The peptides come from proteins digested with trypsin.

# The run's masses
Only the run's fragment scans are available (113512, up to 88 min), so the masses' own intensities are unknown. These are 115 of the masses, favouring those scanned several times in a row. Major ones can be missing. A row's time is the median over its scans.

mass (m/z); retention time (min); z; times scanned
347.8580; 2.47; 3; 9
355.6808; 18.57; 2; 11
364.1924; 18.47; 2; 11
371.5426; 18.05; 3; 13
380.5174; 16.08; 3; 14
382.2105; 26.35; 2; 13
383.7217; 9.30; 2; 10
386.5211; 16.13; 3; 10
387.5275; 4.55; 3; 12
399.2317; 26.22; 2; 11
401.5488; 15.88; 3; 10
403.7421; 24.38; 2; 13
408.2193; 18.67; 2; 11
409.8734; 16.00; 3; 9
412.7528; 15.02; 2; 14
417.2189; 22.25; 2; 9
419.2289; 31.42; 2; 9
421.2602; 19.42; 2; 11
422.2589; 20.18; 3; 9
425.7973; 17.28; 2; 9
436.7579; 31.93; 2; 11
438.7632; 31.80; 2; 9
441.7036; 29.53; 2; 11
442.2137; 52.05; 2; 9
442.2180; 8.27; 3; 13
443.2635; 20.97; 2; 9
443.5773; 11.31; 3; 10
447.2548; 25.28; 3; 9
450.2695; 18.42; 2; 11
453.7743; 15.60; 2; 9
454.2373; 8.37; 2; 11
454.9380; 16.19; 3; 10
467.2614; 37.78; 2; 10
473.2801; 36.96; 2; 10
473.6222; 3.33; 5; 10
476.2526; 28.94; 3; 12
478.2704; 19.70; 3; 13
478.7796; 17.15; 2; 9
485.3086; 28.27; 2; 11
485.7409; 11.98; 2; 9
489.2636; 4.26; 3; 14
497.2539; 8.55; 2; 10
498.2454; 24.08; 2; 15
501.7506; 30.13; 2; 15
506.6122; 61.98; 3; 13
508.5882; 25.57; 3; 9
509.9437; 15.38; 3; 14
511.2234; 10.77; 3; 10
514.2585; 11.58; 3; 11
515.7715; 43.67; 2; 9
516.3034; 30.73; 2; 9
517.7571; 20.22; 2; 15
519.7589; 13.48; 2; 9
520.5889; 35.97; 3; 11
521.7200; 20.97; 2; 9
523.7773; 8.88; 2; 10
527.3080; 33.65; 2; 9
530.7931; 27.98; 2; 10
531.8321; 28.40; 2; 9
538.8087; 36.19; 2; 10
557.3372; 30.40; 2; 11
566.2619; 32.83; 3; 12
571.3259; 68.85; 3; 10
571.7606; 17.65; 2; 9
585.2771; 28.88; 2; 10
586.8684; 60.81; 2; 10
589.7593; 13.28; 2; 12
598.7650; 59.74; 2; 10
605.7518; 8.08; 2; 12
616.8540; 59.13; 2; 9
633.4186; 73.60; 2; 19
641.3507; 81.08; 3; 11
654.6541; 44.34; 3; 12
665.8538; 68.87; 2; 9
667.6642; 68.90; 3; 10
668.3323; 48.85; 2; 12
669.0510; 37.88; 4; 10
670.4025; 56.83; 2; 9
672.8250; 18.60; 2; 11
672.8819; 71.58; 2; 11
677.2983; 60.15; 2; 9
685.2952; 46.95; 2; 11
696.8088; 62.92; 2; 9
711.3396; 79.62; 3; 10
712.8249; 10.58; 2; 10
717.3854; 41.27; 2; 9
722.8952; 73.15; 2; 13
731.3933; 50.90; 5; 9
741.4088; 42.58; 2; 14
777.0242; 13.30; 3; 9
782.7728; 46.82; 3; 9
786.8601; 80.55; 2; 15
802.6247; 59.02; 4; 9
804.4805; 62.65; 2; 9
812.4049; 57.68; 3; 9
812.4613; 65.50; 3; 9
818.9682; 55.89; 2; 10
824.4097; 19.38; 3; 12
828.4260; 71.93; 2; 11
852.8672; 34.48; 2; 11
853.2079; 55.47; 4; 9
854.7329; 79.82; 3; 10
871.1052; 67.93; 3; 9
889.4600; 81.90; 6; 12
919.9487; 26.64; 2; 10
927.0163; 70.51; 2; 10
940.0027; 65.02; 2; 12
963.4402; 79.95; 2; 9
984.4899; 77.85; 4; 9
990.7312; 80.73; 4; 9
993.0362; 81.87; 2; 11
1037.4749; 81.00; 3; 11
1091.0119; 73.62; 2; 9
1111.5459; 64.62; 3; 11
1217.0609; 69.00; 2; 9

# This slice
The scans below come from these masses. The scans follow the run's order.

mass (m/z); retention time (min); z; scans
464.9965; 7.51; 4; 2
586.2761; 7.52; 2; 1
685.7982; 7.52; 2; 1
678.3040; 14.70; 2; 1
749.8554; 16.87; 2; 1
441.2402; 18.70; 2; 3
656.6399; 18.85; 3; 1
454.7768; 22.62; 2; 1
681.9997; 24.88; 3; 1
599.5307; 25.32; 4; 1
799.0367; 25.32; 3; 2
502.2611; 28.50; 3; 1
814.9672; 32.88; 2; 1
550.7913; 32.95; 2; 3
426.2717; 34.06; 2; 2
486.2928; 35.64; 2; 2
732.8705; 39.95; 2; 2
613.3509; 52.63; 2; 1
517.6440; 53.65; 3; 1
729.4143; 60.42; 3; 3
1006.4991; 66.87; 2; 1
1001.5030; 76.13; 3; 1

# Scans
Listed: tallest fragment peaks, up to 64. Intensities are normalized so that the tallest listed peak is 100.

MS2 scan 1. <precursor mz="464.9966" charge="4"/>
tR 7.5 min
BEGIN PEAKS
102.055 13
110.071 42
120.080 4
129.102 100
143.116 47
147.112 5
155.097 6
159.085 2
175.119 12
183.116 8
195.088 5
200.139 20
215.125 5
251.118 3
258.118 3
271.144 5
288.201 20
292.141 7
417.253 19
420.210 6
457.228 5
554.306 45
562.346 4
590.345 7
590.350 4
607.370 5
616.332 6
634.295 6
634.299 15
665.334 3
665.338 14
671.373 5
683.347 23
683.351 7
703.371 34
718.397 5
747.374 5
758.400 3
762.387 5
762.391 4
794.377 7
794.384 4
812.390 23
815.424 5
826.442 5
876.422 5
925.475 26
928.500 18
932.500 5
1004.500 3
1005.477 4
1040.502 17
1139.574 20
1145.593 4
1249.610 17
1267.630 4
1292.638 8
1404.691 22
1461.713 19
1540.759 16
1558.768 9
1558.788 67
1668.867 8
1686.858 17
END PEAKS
Fragment ions:
a2	143.116
y4	554.306
imm. H	110.071
y7	925.475
y5	683.347
y6	812.390
y11	1404.691
y9	1139.574
y2	288.201
y12	1461.713
y14	1686.858
y8	1040.502
y10-H2O	1249.610
y13-H2O	1540.759
y5-H2O	665.338
imm. E	102.055
y1	175.119
y13	1558.768
y14-H2O	1668.867
int(PGH)	292.141
b6	590.345
y6-H2O	794.377
int(PGHQVD)	634.295
int(VDLE)	457.228
int(GH)	195.088
b7	718.397
b9	932.500
a6	562.346
y10	1267.630
Putative peptide: GLKPGHQVDLEEHEIR
Reliability: 99%

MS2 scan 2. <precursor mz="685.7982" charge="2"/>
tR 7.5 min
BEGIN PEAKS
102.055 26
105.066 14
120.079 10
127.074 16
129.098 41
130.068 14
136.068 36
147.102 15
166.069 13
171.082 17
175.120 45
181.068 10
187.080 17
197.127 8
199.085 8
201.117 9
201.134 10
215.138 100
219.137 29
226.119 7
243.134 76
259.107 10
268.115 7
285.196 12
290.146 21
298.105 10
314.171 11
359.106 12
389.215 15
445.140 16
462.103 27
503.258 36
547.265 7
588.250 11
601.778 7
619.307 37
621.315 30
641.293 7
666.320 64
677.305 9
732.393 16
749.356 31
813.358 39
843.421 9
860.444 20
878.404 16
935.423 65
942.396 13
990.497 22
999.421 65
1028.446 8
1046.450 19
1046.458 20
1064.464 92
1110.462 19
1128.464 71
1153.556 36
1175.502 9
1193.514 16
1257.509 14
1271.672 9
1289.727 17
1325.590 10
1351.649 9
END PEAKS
Fragment ions:
a2	215.138
y9-CH4SO	1064.464
b2	243.134
y9	1128.464
y8	999.421
y8-CH4SO	935.423
y5	666.320
y1	175.120
y6	813.358
y4	503.258
y6-CH4SO	749.356
imm. E	102.055
y2	290.146
y9-H2O	1110.462
y10-CH4SO	1193.514
y7-CH4SO	878.404
y3	389.215
y10	1257.509
y7	942.396
Putative peptide: LEEGEM[+15.9949]YNVDR
Reliability: 99%

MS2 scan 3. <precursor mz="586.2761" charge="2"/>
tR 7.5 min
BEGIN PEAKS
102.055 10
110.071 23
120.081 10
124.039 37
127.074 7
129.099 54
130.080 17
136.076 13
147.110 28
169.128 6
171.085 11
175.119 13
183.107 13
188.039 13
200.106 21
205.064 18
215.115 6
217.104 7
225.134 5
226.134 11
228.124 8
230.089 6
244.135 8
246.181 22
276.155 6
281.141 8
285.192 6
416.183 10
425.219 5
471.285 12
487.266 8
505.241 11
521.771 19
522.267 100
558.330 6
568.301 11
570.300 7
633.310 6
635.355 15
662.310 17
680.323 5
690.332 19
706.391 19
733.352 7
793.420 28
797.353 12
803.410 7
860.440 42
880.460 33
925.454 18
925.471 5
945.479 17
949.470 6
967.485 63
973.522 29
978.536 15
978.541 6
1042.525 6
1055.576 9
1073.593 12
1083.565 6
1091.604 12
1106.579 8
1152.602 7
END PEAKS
Fragment ions:
y4	522.267
y9	967.485
y8	880.460
y7	793.420
y6	706.391
b2	205.064
y5	635.355
y1	175.119
imm. Y	136.076
y4-NH3	505.241
y9-H2O	949.470
y3	425.219
Putative peptide: GM[+15.9949]SSSAIPYSR
Reliability: 99%

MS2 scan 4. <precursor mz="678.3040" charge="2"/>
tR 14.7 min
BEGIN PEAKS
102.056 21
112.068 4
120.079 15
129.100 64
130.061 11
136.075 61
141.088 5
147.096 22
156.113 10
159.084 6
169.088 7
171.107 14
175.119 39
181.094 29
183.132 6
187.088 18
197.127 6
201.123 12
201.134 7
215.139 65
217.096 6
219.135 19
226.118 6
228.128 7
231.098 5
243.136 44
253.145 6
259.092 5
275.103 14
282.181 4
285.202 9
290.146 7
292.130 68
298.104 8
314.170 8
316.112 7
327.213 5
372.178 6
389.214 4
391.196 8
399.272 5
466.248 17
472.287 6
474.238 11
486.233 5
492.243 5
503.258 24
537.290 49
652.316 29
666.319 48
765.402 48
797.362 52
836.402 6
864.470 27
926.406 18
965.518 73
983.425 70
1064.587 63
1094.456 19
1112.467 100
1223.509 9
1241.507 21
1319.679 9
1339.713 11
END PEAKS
Fragment ions:
y9	1112.467
y8	983.425
a2	215.139
imm. Y	136.075
y6	797.362
y5	666.319
b2	243.136
y1	175.119
y4	503.258
imm. E	102.056
y10	1241.507
y9-H2O	1094.456
y7	926.406
y10-H2O	1223.509
int(EEG-H2O)	298.104
y2	290.146
int(EEG)	316.112
b3	372.178
int(EE)	259.092
int(EE-CO)	231.098
y4-NH3	486.233
y3	389.214
Putative peptide: LEEGEMYNVDR isolated at M+1
Reliability: 99%

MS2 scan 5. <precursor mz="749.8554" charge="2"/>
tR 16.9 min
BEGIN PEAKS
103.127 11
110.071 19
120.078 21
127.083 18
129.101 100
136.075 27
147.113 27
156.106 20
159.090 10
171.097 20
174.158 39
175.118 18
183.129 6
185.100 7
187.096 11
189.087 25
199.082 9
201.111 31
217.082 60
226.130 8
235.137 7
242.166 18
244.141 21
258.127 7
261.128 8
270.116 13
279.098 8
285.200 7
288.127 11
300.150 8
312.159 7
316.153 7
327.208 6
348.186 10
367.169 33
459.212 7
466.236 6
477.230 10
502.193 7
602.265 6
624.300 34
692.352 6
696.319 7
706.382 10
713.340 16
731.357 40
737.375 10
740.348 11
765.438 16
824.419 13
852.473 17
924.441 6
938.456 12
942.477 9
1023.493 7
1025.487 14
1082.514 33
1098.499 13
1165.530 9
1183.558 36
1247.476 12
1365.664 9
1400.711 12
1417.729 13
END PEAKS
Fragment ions:
y1-H2O	129.101
b2	217.082
y11	1183.558
y5	624.300
y10	1082.514
y1	147.113
a2	189.087
y9	1025.487
y7	824.419
y8	938.456
y4	477.230
y3	348.186
y6	737.375
y11-H2O	1165.530
b3	316.153
y4-H2O	459.212
Putative peptide: SEVTGSNSIFENSK
Reliability: 99%

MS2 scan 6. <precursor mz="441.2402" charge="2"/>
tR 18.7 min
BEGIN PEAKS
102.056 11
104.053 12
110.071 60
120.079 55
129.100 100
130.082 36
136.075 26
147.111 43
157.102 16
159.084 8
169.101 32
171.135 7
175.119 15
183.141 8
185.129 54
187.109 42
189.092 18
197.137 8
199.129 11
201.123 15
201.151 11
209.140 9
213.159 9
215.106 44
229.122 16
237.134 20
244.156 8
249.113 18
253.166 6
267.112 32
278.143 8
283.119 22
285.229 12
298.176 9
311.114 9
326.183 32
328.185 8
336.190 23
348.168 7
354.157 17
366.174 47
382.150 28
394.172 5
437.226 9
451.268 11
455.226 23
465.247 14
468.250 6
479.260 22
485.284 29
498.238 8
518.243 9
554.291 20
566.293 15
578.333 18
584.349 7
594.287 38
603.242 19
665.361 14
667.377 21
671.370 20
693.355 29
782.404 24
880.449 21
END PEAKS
Fragment ions:
imm. H	110.071
int(VEH)	366.174
b2	215.106
a2	187.109
y3	326.183
b6	693.355
y7	782.404
y4	455.226
int(LVEH)	479.260
y6	667.377
y5	554.291
a6	665.361
int(VEHV)	465.247
imm. E	102.056
b3	328.185
int(VEH-H2O)	348.168
Putative peptide: VDLVEHVA
Reliability: 99%

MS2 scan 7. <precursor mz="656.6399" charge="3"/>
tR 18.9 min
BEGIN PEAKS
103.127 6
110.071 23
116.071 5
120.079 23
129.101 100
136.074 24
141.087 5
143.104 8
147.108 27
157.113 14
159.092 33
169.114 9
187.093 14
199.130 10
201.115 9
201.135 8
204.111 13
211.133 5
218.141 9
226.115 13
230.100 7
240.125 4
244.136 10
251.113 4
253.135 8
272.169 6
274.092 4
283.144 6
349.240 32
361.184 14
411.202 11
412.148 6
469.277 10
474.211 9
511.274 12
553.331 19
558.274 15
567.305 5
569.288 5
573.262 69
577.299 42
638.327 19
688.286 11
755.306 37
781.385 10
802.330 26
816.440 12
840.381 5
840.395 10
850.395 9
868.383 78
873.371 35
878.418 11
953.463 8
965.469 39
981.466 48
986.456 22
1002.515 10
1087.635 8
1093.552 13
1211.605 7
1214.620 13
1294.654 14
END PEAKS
Fragment ions:
b9	868.383
y5	573.262
b10	981.466
b8	755.306
y8	873.371
y7	802.330
imm. H	110.071
y9	986.456
y3	361.184
y6	688.286
y16++	840.395
y4-NH3++	230.100
a9	840.381
Putative peptide: AESHSGADLIIANDPDADR isolated at M+1
Reliability: 99%

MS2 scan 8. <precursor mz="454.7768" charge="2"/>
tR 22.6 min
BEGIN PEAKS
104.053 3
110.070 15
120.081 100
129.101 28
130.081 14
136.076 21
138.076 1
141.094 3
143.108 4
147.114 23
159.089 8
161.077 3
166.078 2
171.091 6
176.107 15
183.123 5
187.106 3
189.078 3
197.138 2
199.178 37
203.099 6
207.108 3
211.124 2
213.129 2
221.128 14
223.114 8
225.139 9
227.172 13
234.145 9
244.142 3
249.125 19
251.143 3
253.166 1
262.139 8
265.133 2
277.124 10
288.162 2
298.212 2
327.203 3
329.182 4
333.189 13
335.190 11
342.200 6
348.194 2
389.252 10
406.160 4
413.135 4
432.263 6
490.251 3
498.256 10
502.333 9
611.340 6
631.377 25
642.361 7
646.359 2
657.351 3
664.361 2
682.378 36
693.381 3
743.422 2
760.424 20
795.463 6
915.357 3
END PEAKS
Fragment ions:
a2	199.178
y6	682.378
y1-H2O	129.101
y1	147.114
imm. Y	136.076
b2	227.172
y3	335.190
y4	498.256
y2	234.145
y7	795.463
y5	611.340
y6-H2O	664.361
int(ALY)	348.194
b3	298.212
Putative peptide: LIALYTSK
Reliability: 99%

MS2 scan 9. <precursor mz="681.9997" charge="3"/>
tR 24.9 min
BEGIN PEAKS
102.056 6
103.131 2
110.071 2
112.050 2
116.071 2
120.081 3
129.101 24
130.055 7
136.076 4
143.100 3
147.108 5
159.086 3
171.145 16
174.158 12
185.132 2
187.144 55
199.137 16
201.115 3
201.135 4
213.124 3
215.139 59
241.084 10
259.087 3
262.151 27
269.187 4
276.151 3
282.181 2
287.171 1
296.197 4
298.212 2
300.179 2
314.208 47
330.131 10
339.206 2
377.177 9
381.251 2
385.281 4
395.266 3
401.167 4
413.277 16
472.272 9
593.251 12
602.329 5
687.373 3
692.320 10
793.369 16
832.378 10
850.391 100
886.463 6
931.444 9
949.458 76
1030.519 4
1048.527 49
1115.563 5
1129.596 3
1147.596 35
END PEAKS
Fragment ions:
y19-NH3++	949.458
y1-H2O	129.101
b2-H2O	241.084
b3	330.131
y4	472.272
y8	886.463
a1	102.056
y11	1115.563
b4	401.167
y6	687.373
y2	276.151
y5++	287.171
Putative peptide: [+42.0106]-SEAAADLQTGTAAQNTPVEK
Reliability: 90%
Likely co-fragmented peptide: TIVVVGTVTDDSR (2+, m/z 681.37): b2 215.139, y2 262.151, b3 314.208, y3 377.177, b4 413.277, y5 593.251, y6 692.320, y7 793.369, y8 850.391, y10 1048.527, y11 1147.596

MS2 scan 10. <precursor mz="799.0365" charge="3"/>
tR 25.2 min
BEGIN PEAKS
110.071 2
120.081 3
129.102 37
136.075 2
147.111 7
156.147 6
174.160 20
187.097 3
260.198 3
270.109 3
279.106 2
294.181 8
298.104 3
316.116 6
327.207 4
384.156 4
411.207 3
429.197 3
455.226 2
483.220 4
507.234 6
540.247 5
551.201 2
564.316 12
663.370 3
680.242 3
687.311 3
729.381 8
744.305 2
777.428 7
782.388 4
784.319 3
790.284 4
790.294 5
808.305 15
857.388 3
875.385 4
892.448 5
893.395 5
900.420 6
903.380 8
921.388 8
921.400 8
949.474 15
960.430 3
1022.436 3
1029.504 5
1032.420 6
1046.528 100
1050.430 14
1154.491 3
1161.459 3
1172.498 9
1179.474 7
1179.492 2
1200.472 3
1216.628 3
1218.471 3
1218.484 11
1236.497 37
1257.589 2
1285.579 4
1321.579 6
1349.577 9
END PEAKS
Fragment ions:
y10	1046.528
b10	1236.497
y1-H2O	129.102
y9	949.474
b6	808.305
b8	1050.430
y5	564.316
b10-H2O	1218.484
b11	1349.577
b10-CH4SO	1172.498
b7	921.388
b7-H2O	903.380
b9	1179.474
y1	147.111
y7	777.428
a11	1321.579
b8-H2O	1032.420
int(EEG)	316.116
y8	892.448
y10-NH3	1029.504
a7	893.395
b6-H2O	790.294
int(PGDNV)	483.220
b11-CH4SO	1285.579
b9-H2O	1161.459
b5	680.242
int(PGD)	270.109
b7-CH4SO	857.388
a8	1022.436
int(EEG-H2O)	298.104
int(LEEG)	429.197
y12	1216.628
imm. F	120.081
imm. H	110.071
b6-CH4SO	744.305
b4	551.201
Putative peptide: EM[+15.9949]HHEQLEEGLPGDNVGFNVK
Reliability: 98%

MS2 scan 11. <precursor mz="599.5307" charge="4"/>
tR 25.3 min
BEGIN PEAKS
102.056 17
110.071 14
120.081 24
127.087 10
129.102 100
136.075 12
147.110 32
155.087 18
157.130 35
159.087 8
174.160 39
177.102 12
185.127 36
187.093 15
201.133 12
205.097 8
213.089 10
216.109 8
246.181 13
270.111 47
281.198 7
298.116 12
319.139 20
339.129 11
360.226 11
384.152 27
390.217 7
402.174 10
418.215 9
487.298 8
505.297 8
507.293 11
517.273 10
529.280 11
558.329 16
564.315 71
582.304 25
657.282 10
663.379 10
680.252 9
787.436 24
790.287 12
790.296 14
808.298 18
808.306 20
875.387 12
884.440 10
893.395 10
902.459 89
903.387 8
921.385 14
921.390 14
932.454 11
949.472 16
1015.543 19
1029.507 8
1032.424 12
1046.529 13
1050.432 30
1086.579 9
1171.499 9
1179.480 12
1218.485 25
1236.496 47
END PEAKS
Same neutral mass as scan 10, at another charge and at about the same time. Shared peaks include that scan's b6, b7, b8, b9, b10, y5, y9 and y10.
Fragment ions:
y1-H2O	129.102
y5	564.315
b10	1236.496
int(PGD)	270.111
b8	1050.432
int(PGDN)	384.152
b10-H2O	1218.485
imm. F	120.081
int(GFN)	319.139
b6	808.306
a1	102.056
y9	949.472
imm. H	110.071
b6-H2O	790.296
b7	921.390
y10	1046.529
y2	246.181
b8-H2O	1032.424
b9	1179.480
y9-NH3	932.454
y4	507.293
y3	360.226
a7	893.395
y6	663.379
b2-CH4SO	213.089
b5	680.252
y10-NH3	1029.507
b7-H2O	903.387
Putative peptide: EM[+15.9949]HHEQLEEGLPGDNVGFNVK
Reliability: 98%

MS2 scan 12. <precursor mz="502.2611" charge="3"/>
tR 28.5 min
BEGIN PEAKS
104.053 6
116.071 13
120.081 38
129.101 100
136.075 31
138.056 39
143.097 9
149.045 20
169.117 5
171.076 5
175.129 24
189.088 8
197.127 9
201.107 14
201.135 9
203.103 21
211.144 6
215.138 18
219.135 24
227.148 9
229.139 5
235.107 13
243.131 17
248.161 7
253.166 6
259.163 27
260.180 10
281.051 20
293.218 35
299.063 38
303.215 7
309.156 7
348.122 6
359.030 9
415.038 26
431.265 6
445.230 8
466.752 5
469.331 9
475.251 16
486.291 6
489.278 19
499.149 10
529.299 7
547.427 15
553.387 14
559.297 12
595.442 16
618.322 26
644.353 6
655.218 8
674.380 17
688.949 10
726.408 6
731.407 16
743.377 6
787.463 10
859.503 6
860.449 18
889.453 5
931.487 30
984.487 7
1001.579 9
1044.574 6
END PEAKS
Fragment ions:
y8	931.487
y5	618.322
y4	489.278
y7	860.449
y6	731.407
y2	303.215
y9	1044.574
b3	348.122
imm. M	104.053
Putative peptide: AM[+15.9949]ELIAELEGEKR
Reliability: 90%

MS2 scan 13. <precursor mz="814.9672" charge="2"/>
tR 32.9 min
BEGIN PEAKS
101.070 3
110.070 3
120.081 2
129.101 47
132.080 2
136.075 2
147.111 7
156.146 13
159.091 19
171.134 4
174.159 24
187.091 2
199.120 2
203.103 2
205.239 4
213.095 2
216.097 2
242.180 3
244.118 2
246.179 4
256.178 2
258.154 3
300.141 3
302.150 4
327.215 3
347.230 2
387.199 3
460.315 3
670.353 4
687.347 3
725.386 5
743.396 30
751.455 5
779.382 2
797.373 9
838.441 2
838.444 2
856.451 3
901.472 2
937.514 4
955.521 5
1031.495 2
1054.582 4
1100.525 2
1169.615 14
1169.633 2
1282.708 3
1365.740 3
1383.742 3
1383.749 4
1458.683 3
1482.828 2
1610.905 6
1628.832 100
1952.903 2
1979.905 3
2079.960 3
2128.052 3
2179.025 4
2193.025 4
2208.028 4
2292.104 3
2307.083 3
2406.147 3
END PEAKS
Fragment ions:
y1-H2O	129.101
b11	1169.615
y1	147.111
b9	955.521
b9-H2O	937.514
b6	670.353
b13	1383.749
b10	1054.582
y2	246.179
b13-H2O	1365.740
b8	856.451
y4	460.315
b12	1282.708
b8-H2O	838.441
y3	347.230
b14	1482.828
b2	256.178
Putative peptide: RVPTTDVSVVDLTVK
Reliability: 99%

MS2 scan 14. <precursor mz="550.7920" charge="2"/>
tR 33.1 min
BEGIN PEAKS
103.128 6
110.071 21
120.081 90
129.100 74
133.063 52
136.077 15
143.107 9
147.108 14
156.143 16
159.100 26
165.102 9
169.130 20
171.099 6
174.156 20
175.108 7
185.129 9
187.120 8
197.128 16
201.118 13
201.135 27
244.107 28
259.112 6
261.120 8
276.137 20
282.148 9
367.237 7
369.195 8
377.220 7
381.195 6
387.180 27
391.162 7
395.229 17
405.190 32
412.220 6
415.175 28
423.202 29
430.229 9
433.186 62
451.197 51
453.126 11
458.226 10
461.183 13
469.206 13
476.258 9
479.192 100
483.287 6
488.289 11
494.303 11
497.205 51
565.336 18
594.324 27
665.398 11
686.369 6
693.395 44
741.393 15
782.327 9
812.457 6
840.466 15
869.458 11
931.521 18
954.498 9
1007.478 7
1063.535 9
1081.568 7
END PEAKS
Fragment ions:
imm. F	120.081
y1	133.063
b7	693.395
int(PPSIAQ)	594.324
b6	565.336
int(PPSI)	395.229
b2	197.128
b8	840.466
b5	494.303
a7	665.398
int(PPS)	282.148
y2	261.120
y3-NH3	391.162
Putative peptide: VPPSIAQFQN
Reliability: 99%

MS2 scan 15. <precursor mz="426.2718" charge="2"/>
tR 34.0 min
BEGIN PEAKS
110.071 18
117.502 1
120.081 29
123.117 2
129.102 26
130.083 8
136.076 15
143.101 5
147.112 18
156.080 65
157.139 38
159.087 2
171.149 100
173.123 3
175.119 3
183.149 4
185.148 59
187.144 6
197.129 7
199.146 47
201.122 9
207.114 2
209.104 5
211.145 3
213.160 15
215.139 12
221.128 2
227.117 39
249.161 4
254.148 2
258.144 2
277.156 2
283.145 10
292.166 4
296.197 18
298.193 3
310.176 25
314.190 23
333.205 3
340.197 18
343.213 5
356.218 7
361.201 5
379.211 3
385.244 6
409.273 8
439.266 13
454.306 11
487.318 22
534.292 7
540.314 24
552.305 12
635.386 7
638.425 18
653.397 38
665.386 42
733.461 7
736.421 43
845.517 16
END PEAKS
Fragment ions:
a2	171.149
y1	156.080
b2	199.146
y2	227.117
y6	653.397
y5	540.314
y3	340.197
imm. H	110.071
y4	439.266
y6-H2O	635.386
int(TVLA)	385.244
y2-H2O	209.104
Putative peptide: VVLTVLAH
Reliability: 99%

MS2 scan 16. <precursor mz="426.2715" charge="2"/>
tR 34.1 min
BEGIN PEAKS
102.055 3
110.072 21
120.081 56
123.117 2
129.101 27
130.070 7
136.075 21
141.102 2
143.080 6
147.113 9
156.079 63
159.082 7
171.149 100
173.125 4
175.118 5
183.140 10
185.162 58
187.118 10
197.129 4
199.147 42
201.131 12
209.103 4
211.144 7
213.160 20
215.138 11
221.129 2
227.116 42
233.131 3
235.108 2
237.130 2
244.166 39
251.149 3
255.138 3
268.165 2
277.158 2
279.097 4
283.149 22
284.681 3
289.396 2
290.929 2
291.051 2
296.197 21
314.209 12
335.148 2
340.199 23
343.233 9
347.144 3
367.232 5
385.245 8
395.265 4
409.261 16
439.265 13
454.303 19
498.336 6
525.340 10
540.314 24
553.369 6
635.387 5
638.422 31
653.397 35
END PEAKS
Same precursor as scan 15 and at about the same time. The peaks in common include scan 15's b2, y1, y2, y3, y4, y5 and y6.
Fragment ions:
a2	171.149
y1	156.079
y2	227.116
b2	199.147
y6	653.397
y5	540.314
y3	340.199
int(VLT-H2O)	296.197
imm. H	110.072
int(VL)	213.160
y4	439.265
int(VLT)	314.209
int(LT)	215.138
int(TVLA)	385.245
y6-H2O	635.387
b4-H2O	395.265
y2-H2O	209.103
int(LT-H2O)	197.129
Putative peptide: VVLTVLAH
Reliability: 99%

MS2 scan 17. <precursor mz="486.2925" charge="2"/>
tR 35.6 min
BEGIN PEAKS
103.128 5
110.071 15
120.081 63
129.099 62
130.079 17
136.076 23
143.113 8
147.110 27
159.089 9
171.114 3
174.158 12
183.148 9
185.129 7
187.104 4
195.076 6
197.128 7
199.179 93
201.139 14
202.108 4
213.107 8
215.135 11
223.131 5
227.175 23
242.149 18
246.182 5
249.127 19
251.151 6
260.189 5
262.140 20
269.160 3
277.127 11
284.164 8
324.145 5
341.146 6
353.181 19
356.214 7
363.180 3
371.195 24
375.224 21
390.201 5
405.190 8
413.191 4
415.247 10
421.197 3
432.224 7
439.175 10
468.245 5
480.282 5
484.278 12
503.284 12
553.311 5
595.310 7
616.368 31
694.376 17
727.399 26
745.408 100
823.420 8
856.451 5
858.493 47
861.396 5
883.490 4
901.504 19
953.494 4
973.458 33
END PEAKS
Fragment ions:
y6	745.408
a2	199.179
y7	858.493
y5	616.368
y1	147.110
y6-H2O	727.399
int(ELQ)	371.195
b2	227.175
y3	375.224
y2	262.140
int(ELQ-H2O)	353.181
int(LQ)	242.149
int(LELQ)	484.278
y4	503.284
b3	356.214
Putative peptide: LLELQIDK
Reliability: 99%

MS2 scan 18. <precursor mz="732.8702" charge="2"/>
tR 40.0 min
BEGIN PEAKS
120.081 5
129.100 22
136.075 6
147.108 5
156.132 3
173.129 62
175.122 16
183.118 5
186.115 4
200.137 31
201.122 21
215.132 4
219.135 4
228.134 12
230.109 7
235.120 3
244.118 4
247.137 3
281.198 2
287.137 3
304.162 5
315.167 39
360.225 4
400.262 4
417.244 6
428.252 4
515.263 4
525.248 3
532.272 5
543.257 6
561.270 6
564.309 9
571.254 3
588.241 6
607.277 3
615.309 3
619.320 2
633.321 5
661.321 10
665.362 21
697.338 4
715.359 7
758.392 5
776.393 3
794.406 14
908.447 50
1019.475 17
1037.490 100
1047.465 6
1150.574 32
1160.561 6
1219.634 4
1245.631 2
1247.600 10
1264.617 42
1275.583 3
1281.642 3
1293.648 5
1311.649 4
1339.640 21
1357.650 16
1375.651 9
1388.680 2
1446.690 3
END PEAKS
Fragment ions:
y8	1037.490
a2	173.129
y7	908.447
y10	1264.617
b3	315.167
y9	1150.574
int(IN-CO)	200.137
y5	665.362
b2	201.122
y8-H2O	1019.475
y6	794.406
int(IN)	228.134
y10-NH3	1247.600
y4	564.309
y3	417.244
imm. F	120.081
y2	304.162
b4	428.252
y2-NH3	287.137
y6-H2O	776.393
Putative peptide: SINIENETFLER
Reliability: 99%

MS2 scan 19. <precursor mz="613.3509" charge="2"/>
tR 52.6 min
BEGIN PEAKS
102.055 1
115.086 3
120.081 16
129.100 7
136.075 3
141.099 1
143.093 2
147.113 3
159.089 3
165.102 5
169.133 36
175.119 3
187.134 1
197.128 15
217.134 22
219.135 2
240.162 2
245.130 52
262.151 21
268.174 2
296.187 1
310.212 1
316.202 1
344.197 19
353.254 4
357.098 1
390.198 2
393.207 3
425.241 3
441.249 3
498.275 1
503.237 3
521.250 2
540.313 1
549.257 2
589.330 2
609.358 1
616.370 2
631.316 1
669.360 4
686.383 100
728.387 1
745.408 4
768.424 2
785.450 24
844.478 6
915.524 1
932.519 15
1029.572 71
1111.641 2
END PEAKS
Fragment ions:
y6	686.383
y9	1029.572
int(PF)	245.130
a2	169.133
y7	785.450
int(PF-CO)	217.134
y2	262.151
int(VPF)	344.197
imm. F	120.081
b2	197.128
y8	932.519
y6-NH3	669.360
int(PVLD)	425.241
y1	175.119
b4	441.249
y5	589.330
y7-NH3	768.424
b5	540.313
int(PVL)	310.212
Putative peptide: PVPFVPVLDSR
Reliability: 99%

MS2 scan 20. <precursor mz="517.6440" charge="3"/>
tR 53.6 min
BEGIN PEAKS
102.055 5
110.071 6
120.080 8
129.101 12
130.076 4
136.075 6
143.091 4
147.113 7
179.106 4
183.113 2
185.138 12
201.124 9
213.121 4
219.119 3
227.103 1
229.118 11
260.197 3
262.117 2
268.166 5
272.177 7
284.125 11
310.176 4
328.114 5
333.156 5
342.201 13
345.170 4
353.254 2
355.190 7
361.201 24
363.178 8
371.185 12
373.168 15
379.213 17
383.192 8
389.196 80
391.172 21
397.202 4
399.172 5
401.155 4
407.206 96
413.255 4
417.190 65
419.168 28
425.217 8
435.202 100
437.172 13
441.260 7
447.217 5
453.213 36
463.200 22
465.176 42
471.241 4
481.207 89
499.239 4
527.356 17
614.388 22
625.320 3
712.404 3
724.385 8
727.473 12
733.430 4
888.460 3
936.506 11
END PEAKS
Fragment ions:
y6	614.388
y5	527.356
b3	342.201
y7	727.473
y1-H2O	129.101
b2	229.118
a2	201.124
b7	724.385
y1	147.113
imm. E	102.055
y2	260.197
Putative peptide: VEIVPGEVISPGLIK isolated at M+1
Reliability: 90%

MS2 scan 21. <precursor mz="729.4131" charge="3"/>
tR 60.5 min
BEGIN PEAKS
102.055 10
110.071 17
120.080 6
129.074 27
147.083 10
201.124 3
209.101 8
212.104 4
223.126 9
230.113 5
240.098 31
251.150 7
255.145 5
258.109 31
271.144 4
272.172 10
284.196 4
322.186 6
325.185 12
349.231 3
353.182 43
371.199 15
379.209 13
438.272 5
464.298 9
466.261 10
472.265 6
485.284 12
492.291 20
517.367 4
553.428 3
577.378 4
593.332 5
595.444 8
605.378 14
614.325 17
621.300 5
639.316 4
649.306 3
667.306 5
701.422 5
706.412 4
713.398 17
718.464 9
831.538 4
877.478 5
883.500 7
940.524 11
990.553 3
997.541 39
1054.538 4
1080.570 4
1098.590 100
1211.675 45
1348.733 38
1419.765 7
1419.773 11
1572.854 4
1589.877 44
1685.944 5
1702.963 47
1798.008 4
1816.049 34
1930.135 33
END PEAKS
Fragment ions:
y11	1098.590
y17	1702.963
y12	1211.675
y16	1589.877
b3-H2O	353.182
y10	997.541
y13	1348.733
y18	1816.049
b2-H2O	240.098
b2	258.109
imm. H	110.071
y5	614.325
y6	713.398
int(GLAH)	379.209
y4	485.284
y9	940.524
y14	1419.773
a1	102.055
y2	272.172
int(HI)	251.150
y8	883.500
int(LAH)	322.186
y17-NH3	1685.944
y2-NH3	255.145
a2	230.113
int(LLG)	284.196
y16-NH3	1572.854
Putative peptide: EQLLLGLAHITGGGLVENVPR
Reliability: 99%

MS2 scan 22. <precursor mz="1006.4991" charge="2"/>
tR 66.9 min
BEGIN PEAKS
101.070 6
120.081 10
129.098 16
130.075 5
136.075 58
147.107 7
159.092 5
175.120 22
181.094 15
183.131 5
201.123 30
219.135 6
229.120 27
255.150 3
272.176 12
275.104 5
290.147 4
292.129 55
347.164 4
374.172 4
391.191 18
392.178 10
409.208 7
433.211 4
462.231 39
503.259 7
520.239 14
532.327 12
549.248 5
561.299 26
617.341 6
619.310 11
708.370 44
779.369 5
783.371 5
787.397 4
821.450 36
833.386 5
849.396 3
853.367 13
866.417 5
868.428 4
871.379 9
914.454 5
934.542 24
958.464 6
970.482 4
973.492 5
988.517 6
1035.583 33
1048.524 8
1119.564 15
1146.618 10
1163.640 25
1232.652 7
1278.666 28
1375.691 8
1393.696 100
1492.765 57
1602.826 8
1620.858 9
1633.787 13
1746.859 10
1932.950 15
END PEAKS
Fragment ions:
y12	1393.696
imm. Y	136.075
y13	1492.765
int(YQ)	292.129
y6	708.370
y4	462.231
y7	821.450
y9	1035.583
a2	201.123
y11	1278.666
b2	229.120
y5	561.299
y10	1163.640
y8	934.542
y1	175.120
y3	391.191
b4	520.239
b5	619.310
imm. F	120.081
y10-NH3	1146.618
b3	392.178
y14-H2O	1602.826
y12-H2O	1375.691
imm. Q	101.070
b3-H2O	374.172
y2	290.147
Putative peptide: DIYQVDDQTLLFVATDR
Reliability: 99%

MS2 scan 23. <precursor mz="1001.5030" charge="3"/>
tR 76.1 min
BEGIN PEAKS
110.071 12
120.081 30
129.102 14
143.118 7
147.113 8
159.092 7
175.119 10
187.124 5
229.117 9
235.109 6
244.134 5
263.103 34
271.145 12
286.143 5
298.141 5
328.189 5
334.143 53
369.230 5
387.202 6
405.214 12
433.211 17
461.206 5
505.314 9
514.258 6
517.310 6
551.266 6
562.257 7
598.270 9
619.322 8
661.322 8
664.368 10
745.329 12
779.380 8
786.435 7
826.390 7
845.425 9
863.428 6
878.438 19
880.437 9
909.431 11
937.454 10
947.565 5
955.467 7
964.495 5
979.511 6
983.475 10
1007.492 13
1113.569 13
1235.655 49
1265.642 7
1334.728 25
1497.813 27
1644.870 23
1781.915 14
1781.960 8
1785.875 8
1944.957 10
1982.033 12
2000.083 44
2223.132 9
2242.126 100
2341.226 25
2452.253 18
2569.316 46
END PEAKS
Fragment ions:
y19	2242.126
b3	334.143
y11	1235.655
y22	2569.316
b2	263.103
imm. F	120.081
y13	1497.813
y12	1334.728
y20	2341.226
y14	1644.870
y21-H2O	2452.253
b4	433.211
y15	1781.915
a4	405.214
imm. H	110.071
int(PAEYHF)	745.329
y5	664.368
y1	175.119
int(VE)	229.117
b6	661.322
y4	517.310
a2	235.109
b5-H2O	514.258
y16-NH3++	964.495
int(DAV)	286.143
y8	947.565
int(VVE)	328.189
int(PAEY)	461.206
int(PAE)	298.141
Putative peptide: FDAVVEVPAEYHFYVSNSGLLFQTLR isolated at M+1
Reliability: 99%

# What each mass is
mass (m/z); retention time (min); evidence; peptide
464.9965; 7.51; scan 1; GLKPGHQVDLEEHEIR
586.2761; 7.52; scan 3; GM[+15.9949]SSSAIPYSR
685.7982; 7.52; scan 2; LEEGEM[+15.9949]YNVDR
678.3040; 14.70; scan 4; LEEGEMYNVDR isolated at M+1
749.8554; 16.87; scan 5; SEVTGSNSIFENSK
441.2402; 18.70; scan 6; VDLVEHVA
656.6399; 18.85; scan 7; AESHSGADLIIANDPDADR isolated at M+1
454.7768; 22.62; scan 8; LIALYTSK
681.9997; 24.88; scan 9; [+42.0106]-SEAAADLQTGTAAQNTPVEK
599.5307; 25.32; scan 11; EM[+15.9949]HHEQLEEGLPGDNVGFNVK
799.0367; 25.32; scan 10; EM[+15.9949]HHEQLEEGLPGDNVGFNVK
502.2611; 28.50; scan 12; AM[+15.9949]ELIAELEGEKR
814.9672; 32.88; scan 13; RVPTTDVSVVDLTVK
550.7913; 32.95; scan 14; VPPSIAQFQN
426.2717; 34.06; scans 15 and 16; VVLTVLAH
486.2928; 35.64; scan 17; LLELQIDK
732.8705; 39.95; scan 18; SINIENETFLER
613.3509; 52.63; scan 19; PVPFVPVLDSR
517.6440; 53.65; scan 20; VEIVPGEVISPGLIK isolated at M+1
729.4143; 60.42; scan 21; EQLLLGLAHITGGGLVENVPR
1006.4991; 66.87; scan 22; DIYQVDDQTLLFVATDR
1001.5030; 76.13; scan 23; FDAVVEVPAEYHFYVSNSGLLFQTLR isolated at M+1